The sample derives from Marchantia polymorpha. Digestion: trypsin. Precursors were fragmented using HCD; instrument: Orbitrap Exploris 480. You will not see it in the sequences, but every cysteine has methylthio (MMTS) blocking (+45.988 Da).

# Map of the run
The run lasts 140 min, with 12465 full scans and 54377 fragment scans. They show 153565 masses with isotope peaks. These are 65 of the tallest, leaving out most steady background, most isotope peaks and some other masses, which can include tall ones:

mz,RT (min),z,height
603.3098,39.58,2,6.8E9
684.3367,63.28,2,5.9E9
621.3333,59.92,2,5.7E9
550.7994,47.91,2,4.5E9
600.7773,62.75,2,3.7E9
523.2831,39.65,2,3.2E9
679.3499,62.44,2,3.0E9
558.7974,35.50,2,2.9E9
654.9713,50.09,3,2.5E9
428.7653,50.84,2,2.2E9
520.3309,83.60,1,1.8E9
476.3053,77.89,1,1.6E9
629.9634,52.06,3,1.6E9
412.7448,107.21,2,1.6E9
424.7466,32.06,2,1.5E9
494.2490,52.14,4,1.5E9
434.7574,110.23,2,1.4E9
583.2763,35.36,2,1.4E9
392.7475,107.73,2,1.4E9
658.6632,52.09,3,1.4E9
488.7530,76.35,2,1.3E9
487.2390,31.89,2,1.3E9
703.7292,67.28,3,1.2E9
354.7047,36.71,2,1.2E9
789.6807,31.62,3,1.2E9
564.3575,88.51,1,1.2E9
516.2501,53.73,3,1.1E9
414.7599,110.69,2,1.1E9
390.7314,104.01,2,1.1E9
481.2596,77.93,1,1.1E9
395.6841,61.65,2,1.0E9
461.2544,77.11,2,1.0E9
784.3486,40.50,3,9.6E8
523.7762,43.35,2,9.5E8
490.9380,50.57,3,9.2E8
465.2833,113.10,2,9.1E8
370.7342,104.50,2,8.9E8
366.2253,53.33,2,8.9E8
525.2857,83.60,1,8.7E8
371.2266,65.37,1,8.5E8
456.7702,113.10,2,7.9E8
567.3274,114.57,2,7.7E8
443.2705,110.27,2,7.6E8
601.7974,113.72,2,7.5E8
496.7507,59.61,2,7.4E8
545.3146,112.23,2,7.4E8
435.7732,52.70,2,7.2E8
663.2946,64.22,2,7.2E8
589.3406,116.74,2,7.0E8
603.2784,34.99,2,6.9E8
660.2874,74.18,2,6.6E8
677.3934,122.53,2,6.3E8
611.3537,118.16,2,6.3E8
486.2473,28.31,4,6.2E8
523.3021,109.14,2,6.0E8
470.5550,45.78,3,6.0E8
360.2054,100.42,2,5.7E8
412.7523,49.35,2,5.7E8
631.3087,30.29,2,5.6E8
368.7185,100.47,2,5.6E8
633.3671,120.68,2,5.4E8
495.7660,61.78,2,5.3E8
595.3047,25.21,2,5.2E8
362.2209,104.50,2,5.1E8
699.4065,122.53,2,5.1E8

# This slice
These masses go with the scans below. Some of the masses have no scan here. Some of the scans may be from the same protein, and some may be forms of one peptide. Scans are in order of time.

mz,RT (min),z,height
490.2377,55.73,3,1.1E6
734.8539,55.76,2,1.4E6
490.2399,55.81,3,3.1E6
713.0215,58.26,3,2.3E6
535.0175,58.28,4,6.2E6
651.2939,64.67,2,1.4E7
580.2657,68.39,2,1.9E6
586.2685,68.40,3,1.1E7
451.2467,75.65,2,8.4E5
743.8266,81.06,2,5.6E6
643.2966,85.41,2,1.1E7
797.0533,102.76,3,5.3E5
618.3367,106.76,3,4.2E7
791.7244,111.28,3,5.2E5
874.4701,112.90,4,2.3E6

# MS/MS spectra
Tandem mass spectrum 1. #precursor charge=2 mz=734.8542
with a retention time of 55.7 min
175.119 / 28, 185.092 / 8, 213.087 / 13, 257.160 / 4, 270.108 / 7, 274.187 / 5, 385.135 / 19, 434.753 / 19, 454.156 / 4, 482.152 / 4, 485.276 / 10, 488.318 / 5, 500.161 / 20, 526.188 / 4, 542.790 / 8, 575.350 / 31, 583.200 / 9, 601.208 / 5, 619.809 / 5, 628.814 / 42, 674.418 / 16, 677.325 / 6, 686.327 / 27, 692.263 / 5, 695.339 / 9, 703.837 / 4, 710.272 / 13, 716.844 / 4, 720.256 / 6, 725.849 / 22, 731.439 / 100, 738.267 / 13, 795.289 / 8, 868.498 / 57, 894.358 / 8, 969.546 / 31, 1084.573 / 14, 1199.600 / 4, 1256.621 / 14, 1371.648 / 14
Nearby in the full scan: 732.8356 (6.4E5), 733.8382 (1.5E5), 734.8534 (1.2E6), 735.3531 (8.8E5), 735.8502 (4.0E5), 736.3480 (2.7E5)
Candidate peptides: {"PDGDDTHGVSTLVR": "99%"}
Protein: non-specific serine/threonine protein kinase (Mp_4g18390, A0AAF6BB89)
Ion assignments: y1 = 175.119, y2 = 274.187, y4 = 488.318, y5 = 575.350, y6 = 674.418, y7 = 731.439, y8 = 868.498, y8++ = 434.753, y9 = 969.546, y9++ = 485.276, y10 = 1084.573, y10++ = 542.790, y11 = 1199.600, y12 = 1256.621, y12++ = 628.814, y13 = 1371.648, y13++ = 686.327, b2 = 213.087, b3 = 270.108, b4 = 385.135, b5 = 500.161, b6 = 601.208, b7 = 738.267, b8 = 795.289, b9 = 894.358, y2-NH3 = 257.160, y12-H2O++ = 619.809, y13-H2O++ = 677.325, b5-H2O = 482.152, b6-H2O = 583.200, b7-H2O = 720.256, a2 = 185.092, a7 = 710.272, p-H2O++ = 725.849

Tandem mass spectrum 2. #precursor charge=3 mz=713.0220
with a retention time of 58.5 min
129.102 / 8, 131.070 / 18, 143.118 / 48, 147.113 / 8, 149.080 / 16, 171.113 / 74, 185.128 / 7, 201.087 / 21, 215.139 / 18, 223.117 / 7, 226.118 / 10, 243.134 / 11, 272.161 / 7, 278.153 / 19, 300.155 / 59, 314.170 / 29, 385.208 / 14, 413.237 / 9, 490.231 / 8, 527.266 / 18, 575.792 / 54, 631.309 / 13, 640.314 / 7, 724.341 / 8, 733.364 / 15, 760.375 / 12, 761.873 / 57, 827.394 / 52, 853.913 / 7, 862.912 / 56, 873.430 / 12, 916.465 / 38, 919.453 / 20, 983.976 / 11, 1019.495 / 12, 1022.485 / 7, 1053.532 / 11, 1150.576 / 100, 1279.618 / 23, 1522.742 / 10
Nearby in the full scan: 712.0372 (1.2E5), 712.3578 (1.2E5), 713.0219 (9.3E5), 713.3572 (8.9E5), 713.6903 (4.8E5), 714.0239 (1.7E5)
Candidate peptides: {"VAELAMGSVEPHGVNRPDMK": "99%"}
Protein: non-specific serine/threonine protein kinase (Mp_4g18390, A0AAF6BB89)
Ion assignments: y1 = 147.113, y2 = 278.153, y4 = 490.231, y6 = 760.375, y8 = 916.465, y9 = 1053.532, y9++ = 527.266, y10 = 1150.576, y10++ = 575.792, y11 = 1279.618, y11++ = 640.314, y13++ = 733.364, y14 = 1522.742, y14++ = 761.873, y15++ = 827.394, y16++ = 862.912, y17++ = 919.453, y18++ = 983.976, y19++ = 1019.495, b2 = 171.113, b3 = 300.155, b4 = 413.237, y1-H2O = 129.102, y11-H2O++ = 631.309, y16-H2O++ = 853.913, a2 = 143.118, a3 = 272.161, internal LA = 185.128, internal AE = 201.087, internal EL-CO = 215.139, internal EL = 243.134, internal AEL = 314.170, internal AELA = 385.208

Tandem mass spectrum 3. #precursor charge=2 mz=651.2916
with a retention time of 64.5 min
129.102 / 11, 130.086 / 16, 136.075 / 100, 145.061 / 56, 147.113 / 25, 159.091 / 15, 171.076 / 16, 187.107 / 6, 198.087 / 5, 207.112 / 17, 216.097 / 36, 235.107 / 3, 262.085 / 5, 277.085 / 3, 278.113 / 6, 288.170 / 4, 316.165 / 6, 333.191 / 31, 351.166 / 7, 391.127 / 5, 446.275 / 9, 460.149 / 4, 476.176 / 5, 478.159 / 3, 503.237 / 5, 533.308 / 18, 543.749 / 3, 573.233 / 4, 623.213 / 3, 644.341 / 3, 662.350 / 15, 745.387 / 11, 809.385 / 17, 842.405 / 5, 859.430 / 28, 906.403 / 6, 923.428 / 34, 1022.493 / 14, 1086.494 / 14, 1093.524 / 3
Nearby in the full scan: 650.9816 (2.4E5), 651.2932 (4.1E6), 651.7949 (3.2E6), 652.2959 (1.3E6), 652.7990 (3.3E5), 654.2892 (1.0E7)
Candidate peptides: {"SGAYNM(ox)ESLWK": "99%"}
Protein: non-specific serine/threonine protein kinase (Mp_4g18390, A0AAF6BB89)
Ion assignments: y1 = 147.113, y2 = 333.191, y3 = 446.275, y4 = 533.308, y5 = 662.350, y6 = 809.385, y7 = 923.428, y8 = 1086.494, y8++ = 543.749, b2 = 145.061, b3 = 216.097, y1-H2O = 129.102, y1-NH3 = 130.086, y2-NH3 = 316.165, y5-H2O = 644.341, y6-CH4SO = 745.387, y7-CH4SO = 859.430, y7-NH3 = 906.403, y8-CH4SO = 1022.493, y9-CH4SO = 1093.524, b3-H2O = 198.087, b5-NH3 = 476.176, b6-NH3 = 623.213, internal AY-CO = 207.112, internal AY = 235.107, internal NM(ox) = 262.085, internal M(ox)E = 277.085, internal YN = 278.113, internal NM(ox)E = 391.127, internal NM(ox)ES = 478.159, immonium Y = 136.075, immonium W = 159.091

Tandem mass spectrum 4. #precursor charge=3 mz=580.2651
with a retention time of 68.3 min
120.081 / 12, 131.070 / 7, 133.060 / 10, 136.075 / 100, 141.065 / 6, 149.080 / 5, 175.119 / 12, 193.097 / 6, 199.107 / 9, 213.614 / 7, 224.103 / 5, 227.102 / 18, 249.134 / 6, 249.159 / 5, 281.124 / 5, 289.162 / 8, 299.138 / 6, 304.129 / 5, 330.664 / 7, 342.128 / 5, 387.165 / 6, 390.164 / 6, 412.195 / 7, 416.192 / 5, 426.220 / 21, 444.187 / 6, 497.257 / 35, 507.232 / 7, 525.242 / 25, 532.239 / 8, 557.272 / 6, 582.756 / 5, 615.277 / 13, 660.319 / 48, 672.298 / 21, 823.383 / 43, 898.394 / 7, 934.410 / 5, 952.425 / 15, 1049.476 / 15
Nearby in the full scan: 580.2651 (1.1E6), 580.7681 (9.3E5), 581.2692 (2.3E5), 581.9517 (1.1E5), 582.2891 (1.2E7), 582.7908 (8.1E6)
Candidate peptides: {"GT(-h2o)TGYLDPEYYAHNR": "60%", "GTT(-h2o)GYLDPEYYAHNR": "30%"}
Protein: non-specific serine/threonine protein kinase (Mp_4g18390, A0AAF6BB89)
Ion assignments, taking the likeliest candidate: y1 = 175.119, y2 = 289.162, y3 = 426.220, y3++ = 213.614, y4 = 497.257, y4++ = 249.134, y5 = 660.319, y5++ = 330.664, y6 = 823.383, y6++ = 412.195, y7 = 952.425, y8 = 1049.476, y8++ = 525.242, y9++ = 582.756, b2 = 141.065, b4 = 299.138, y7-H2O = 934.410, b3-H2O = 224.103, b4-H2O = 281.124, b5-H2O = 444.187, b6-H2O = 557.272, b7-H2O = 672.298, b9-H2O = 898.394, internal PE-CO = 199.107, internal PE = 227.102, internal DPE = 342.128, internal PEY = 390.164, immonium Y = 136.075

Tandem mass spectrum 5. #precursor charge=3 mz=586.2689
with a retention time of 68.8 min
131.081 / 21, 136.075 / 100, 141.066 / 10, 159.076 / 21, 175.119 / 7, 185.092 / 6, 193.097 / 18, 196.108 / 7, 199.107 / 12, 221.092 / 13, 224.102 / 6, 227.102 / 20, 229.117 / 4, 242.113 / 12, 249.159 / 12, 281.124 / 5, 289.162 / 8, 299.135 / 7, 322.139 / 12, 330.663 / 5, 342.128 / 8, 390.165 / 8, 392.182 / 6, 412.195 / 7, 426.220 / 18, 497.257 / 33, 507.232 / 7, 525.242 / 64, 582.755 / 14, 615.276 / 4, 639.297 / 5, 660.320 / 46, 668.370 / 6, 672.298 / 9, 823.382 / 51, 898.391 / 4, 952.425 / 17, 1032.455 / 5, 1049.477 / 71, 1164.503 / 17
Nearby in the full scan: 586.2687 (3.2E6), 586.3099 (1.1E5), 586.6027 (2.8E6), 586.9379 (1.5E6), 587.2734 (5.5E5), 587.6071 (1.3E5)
Candidate peptides: {"GTTGYLDPEYYAHNR": "99%"}
Protein: non-specific serine/threonine protein kinase (Mp_4g18390, A0AAF6BB89)
Ion assignments: y1 = 175.119, y2 = 289.162, y3 = 426.220, y4 = 497.257, y5 = 660.320, y5++ = 330.663, y6 = 823.382, y6++ = 412.195, y7 = 952.425, y8 = 1049.477, y8++ = 525.242, y9 = 1164.503, y9++ = 582.755, y10++ = 639.297, b2 = 159.076, y8-NH3 = 1032.455, b2-H2O = 141.066, b3-H2O = 242.113, b4-H2O = 299.135, a2 = 131.081, internal GY-CO = 193.097, internal PE-CO = 199.107, internal GY = 221.092, internal PE = 227.102, internal LD = 229.117, internal TGY = 322.139, internal DPE = 342.128, internal PEY = 390.165, internal YLD = 392.182, immonium Y = 136.075

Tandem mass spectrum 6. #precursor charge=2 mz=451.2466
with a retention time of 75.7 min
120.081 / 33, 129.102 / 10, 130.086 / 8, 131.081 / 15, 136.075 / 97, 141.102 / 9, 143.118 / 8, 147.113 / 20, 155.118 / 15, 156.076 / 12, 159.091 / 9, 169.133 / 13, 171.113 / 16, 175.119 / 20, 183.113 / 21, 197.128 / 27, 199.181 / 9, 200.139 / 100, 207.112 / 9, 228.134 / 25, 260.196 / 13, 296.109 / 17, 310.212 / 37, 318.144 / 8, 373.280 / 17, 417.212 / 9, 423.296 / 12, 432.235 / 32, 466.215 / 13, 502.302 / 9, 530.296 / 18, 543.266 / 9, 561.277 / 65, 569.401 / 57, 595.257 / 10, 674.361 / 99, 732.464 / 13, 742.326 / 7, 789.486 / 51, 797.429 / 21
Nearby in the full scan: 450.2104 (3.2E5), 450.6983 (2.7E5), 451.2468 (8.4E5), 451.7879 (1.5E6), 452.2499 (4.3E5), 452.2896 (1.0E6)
Candidate peptides: {"NLIEWAR": "95%"}
Protein: non-specific serine/threonine protein kinase (Mp_4g18390, A0AAF6BB89)
Ion assignments: y1 = 175.119, y3 = 432.235, y4 = 561.277, y5 = 674.361, b2 = 228.134, y4-H2O = 543.266, a2 = 200.139, immonium W = 159.091

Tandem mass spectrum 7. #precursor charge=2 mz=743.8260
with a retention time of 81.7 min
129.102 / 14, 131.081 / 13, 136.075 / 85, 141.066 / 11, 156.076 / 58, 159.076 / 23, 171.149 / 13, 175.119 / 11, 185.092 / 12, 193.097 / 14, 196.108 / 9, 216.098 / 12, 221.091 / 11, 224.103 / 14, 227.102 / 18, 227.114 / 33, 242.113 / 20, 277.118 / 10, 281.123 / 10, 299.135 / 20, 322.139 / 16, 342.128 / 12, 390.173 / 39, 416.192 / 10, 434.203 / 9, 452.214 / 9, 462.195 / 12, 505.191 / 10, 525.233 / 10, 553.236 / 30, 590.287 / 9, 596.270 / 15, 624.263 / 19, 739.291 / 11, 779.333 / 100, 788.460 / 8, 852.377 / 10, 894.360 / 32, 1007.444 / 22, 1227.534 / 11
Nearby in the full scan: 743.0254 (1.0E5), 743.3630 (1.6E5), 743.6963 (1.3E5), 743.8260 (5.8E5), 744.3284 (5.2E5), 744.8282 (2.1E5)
Compared with scan 5, this peptide measures about 270.15 Da lighter. Shared peaks include that scan's b2. Moved by the same mass: scan 5's y3 to 156.076 (y1 here), y4 to 227.114 (y2 here), y5 to 390.173 (y3 here), y6 to 553.236 (y4 here), y8 to 779.333 (y6 here).
Candidate peptides: {"GTTGYLDPEYYAH": "99%"}
Protein: non-specific serine/threonine protein kinase (Mp_4g18390, A0AAF6BB89)
Ion assignments: y1 = 156.076, y2 = 227.114, y3 = 390.173, y4 = 553.236, y6 = 779.333, y7 = 894.360, y8 = 1007.444, y10 = 1227.534, b2 = 159.076, b2-H2O = 141.066, b3-H2O = 242.113, b4-H2O = 299.135, b5-H2O = 462.195, a2 = 131.081, internal GY-CO = 193.097, internal GY = 221.091, internal PE = 227.102, internal TGY = 322.139, internal DPE = 342.128, internal DPEY = 505.191, internal PEYYA = 624.263, immonium Y = 136.075

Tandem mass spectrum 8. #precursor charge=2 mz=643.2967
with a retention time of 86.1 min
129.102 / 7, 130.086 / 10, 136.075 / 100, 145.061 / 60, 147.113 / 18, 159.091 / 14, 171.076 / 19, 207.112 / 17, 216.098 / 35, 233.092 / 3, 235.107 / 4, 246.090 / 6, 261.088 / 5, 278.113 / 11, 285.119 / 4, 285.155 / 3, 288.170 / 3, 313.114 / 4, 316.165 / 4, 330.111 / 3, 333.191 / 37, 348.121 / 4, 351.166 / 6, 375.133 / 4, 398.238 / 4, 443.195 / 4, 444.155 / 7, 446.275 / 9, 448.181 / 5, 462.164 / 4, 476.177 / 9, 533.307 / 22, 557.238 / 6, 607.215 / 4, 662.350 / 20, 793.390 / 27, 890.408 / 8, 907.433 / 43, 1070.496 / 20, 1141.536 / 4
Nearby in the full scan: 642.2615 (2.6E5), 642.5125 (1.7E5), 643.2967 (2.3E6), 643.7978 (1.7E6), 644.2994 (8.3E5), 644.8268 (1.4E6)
Compared with scan 3, this peptide measures about 15.99 Da lighter. Shared peaks include scan 3's b2, b3, y1, y2, y3, y4 and y5. Moved by the same mass: scan 3's y6 to 793.390, y7 to 907.433, y8 to 1070.496.
Candidate peptides: {"SGAYNMESLWK": "99%"}
Protein: non-specific serine/threonine protein kinase (Mp_4g18390, A0AAF6BB89)
Ion assignments: y1 = 147.113, y2 = 333.191, y3 = 446.275, y4 = 533.307, y5 = 662.350, y6 = 793.390, y7 = 907.433, y8 = 1070.496, y9 = 1141.536, b2 = 145.061, b3 = 216.098, y1-H2O = 129.102, y1-NH3 = 130.086, y2-NH3 = 316.165, y7-NH3 = 890.408, b5-NH3 = 476.177, b6-NH3 = 607.215, internal AY-CO = 207.112, internal AY = 235.107, internal NM = 246.090, internal ME = 261.088, internal YN = 278.113, internal MES-H2O = 330.111, internal MES = 348.121, internal NME = 375.133, internal NMES = 462.164, immonium Y = 136.075, immonium W = 159.091

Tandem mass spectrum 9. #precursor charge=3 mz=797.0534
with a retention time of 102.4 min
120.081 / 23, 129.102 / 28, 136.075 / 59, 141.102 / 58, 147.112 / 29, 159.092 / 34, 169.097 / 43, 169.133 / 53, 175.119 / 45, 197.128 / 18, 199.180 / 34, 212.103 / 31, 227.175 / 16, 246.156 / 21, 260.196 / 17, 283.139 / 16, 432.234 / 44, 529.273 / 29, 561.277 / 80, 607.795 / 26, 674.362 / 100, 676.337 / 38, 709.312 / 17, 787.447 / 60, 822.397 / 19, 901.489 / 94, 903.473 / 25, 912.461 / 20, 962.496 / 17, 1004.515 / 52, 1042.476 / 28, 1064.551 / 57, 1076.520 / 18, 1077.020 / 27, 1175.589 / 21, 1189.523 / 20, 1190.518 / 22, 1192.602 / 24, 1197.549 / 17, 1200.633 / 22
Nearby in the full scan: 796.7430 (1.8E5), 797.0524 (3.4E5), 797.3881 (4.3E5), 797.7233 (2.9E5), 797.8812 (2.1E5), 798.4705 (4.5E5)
Compared with scan 6, the neutral mass is about 1487.66 Da heavier. The peaks in common include scan 6's y1, y3, y4 and y5.
Candidate peptides: {"APNSILHTESM(ox)QYNLIEWAR": "99%"}
Protein: non-specific serine/threonine protein kinase (Mp_4g18390, A0AAF6BB89)
Ion assignments: y1 = 175.119, y2 = 246.156, y3 = 432.234, y4 = 561.277, y5 = 674.362, y6 = 787.447, y7 = 901.489, y8 = 1064.551, y9 = 1192.602, b2 = 169.097, b3 = 283.139, b11 = 1197.549, y9-NH3 = 1175.589, a2 = 141.102, internal IL-CO = 199.180, internal PN = 212.103, internal IL = 227.175, immonium Y = 136.075, immonium W = 159.092

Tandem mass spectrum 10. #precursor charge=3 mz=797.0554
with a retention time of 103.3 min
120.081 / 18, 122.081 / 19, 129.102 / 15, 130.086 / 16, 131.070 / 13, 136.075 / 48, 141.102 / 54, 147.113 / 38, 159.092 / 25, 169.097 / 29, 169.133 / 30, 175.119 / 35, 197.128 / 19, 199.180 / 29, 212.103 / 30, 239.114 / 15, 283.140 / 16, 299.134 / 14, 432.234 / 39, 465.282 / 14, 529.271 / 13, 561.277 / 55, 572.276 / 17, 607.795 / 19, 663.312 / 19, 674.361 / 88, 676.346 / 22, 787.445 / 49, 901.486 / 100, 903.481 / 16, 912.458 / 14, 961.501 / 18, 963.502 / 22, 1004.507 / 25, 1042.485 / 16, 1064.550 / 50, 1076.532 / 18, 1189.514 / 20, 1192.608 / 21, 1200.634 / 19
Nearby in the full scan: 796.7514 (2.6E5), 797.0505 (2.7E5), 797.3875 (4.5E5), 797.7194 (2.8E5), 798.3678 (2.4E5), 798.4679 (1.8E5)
The same precursor as scan 9. Shared peaks include that scan's y1, y3, y4, y5, y6, y7, y8 and y9.
Candidate peptides: {"APNSILHTESM(ox)QYNLIEWAR": "99%"}
Protein: non-specific serine/threonine protein kinase (Mp_4g18390, A0AAF6BB89)
Ion assignments: y1 = 175.119, y3 = 432.234, y4 = 561.277, y5 = 674.361, y6 = 787.445, y7 = 901.486, y8 = 1064.550, y9 = 1192.608, b2 = 169.097, b3 = 283.140, b12++ = 663.312, a2 = 141.102, internal PN = 212.103, internal HT = 239.114, internal PNS = 299.134, internal ILHT = 465.282, immonium Y = 136.075, immonium W = 159.092

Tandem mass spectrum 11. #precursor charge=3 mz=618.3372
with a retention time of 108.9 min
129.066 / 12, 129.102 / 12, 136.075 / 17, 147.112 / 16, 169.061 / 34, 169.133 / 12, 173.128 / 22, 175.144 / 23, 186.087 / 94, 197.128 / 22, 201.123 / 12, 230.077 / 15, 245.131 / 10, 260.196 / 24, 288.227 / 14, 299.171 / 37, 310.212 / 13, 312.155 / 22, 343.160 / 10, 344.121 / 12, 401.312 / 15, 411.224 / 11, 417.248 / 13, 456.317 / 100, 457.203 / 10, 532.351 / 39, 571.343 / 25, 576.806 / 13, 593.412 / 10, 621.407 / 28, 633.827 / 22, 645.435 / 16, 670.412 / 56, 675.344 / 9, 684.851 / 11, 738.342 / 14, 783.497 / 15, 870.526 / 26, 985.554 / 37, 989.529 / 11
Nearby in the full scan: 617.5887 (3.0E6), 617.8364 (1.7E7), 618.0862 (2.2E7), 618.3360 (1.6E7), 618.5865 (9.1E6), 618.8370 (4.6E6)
Candidate peptides: {"GQLLDNNLDSIVDPVIK": "99%"}
Protein: non-specific serine/threonine protein kinase (Mp_4g18390, A0AAF6BB89)
Ion assignments: y1 = 147.112, y2 = 260.196, y4 = 456.317, y5 = 571.343, y6 = 670.412, y7 = 783.497, y8 = 870.526, y9 = 985.554, b2 = 186.087, b3 = 299.171, y1-H2O = 129.102, b2-NH3 = 169.061, b7-NH3 = 738.342, internal PV-CO = 169.133, internal SI-CO = 173.128, internal PV = 197.128, internal SI = 201.123, internal DN = 230.077, internal PVI = 310.212, internal VDP = 312.155, internal LDN = 343.160, internal DNN = 344.121, internal VDPV = 411.224, internal LDNN = 457.203

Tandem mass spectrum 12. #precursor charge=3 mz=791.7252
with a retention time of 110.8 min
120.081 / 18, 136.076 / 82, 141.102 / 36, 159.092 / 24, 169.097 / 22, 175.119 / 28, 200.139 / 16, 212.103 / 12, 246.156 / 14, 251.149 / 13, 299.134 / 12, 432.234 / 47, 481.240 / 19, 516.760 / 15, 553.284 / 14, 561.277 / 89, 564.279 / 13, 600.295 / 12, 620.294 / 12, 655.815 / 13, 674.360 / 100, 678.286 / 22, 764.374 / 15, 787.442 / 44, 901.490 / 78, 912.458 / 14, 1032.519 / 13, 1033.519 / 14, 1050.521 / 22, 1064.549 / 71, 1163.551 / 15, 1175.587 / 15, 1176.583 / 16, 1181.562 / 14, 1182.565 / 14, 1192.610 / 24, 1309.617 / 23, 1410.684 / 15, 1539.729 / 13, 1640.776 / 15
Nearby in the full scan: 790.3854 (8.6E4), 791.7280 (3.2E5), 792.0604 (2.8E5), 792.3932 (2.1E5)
Compared with scan 9, the neutral mass is about 15.98 Da lighter. Recurring here: that scan's y2, y3, y4, y5, y6, y7, y8 and y9. Moved by the same mass: that scan's b11 to 1181.562.
Candidate peptides: {"APNSILHTESMQYNLIEWAR": "99%"}
Protein: non-specific serine/threonine protein kinase (Mp_4g18390, A0AAF6BB89)
Ion assignments: y1 = 175.119, y2 = 246.156, y3 = 432.234, y4 = 561.277, y5 = 674.360, y6 = 787.442, y7 = 901.490, y8 = 1064.549, y9 = 1192.610, y11 = 1410.684, y12 = 1539.729, y13 = 1640.776, b2 = 169.097, b10 = 1050.521, b11 = 1181.562, b12 = 1309.617, y9-NH3 = 1175.587, b10-H2O = 1032.519, b10-H2O++ = 516.760, b11-H2O = 1163.551, a2 = 141.102, internal PN = 212.103, internal LH = 251.149, internal PNS = 299.134, internal LHTE = 481.240, immonium Y = 136.076, immonium W = 159.092, b10-H2O isotope = 1033.519, y9-NH3 isotope = 1176.583, b11 isotope = 1182.565

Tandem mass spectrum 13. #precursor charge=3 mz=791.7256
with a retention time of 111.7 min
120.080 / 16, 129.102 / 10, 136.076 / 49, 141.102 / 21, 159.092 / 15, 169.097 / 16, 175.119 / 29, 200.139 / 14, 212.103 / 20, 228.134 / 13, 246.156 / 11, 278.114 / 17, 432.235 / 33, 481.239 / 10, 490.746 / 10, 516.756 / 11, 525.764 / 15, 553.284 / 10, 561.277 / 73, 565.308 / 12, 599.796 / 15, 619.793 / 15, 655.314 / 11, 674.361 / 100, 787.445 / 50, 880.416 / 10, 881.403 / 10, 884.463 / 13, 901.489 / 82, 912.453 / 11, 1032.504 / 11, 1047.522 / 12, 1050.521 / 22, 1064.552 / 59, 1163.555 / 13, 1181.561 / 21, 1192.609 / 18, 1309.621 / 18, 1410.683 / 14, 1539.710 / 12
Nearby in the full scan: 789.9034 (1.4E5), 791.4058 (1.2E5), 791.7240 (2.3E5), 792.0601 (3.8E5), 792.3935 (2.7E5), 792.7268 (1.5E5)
Same precursor as scan 12. Recurring here: scan 12's y3, y4, y5, y6, y7, y8, y9 and y11.
Candidate peptides: {"APNSILHTESMQYNLIEWAR": "99%"}
Protein: non-specific serine/threonine protein kinase (Mp_4g18390, A0AAF6BB89)
Ion assignments: y1 = 175.119, y2 = 246.156, y3 = 432.235, y4 = 561.277, y5 = 674.361, y6 = 787.445, y7 = 901.489, y8 = 1064.552, y9 = 1192.609, y11 = 1410.683, b2 = 169.097, b10 = 1050.521, b10++ = 525.764, b11 = 1181.561, b12 = 1309.621, b12++ = 655.314, y7-NH3 = 884.463, y8-NH3 = 1047.522, y14-H2O++ = 880.416, b10-H2O = 1032.504, b10-H2O++ = 516.756, b11-H2O = 1163.555, a2 = 141.102, internal NL-CO = 200.139, internal PN = 212.103, internal NL = 228.134, internal YN = 278.114, internal LHTE = 481.239, immonium Y = 136.076, immonium W = 159.092

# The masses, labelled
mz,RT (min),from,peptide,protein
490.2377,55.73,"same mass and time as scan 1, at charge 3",PDGDDTHGVSTLVR,non-specific serine/threonine protein kinase (A0AAF6BB89)
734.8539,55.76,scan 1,PDGDDTHGVSTLVR,non-specific serine/threonine protein kinase (A0AAF6BB89)
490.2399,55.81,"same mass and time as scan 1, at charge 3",PDGDDTHGVSTLVR,non-specific serine/threonine protein kinase (A0AAF6BB89)
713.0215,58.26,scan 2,VAELAMGSVEPHGVNRPDMK,non-specific serine/threonine protein kinase (A0AAF6BB89)
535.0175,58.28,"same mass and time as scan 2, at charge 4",VAELAMGSVEPHGVNRPDMK,non-specific serine/threonine protein kinase (A0AAF6BB89)
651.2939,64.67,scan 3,SGAYNM(ox)ESLWK,non-specific serine/threonine protein kinase (A0AAF6BB89)
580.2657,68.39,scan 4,GT(-h2o)TGYLDPEYYAHNR (site uncertain),non-specific serine/threonine protein kinase (A0AAF6BB89)
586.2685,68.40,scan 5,GTTGYLDPEYYAHNR,non-specific serine/threonine protein kinase (A0AAF6BB89)
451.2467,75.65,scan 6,NLIEWAR,non-specific serine/threonine protein kinase (A0AAF6BB89)
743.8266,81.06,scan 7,GTTGYLDPEYYAH,non-specific serine/threonine protein kinase (A0AAF6BB89)
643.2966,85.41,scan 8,SGAYNMESLWK,non-specific serine/threonine protein kinase (A0AAF6BB89)
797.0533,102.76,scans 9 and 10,APNSILHTESM(ox)QYNLIEWAR,non-specific serine/threonine protein kinase (A0AAF6BB89)
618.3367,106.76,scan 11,GQLLDNNLDSIVDPVIK,non-specific serine/threonine protein kinase (A0AAF6BB89)
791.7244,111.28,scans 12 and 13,APNSILHTESMQYNLIEWAR,non-specific serine/threonine protein kinase (A0AAF6BB89)
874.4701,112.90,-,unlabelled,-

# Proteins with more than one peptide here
- Scans 1, 2, 3, 4, 5, 6, 7, 8, 9, 10, 11, 12 and 13: 8 peptides of non-specific serine/threonine protein kinase (Mp_4g18390, A0AAF6BB89). These scans cover residues 776-804 and 826-893 of its 983 residues.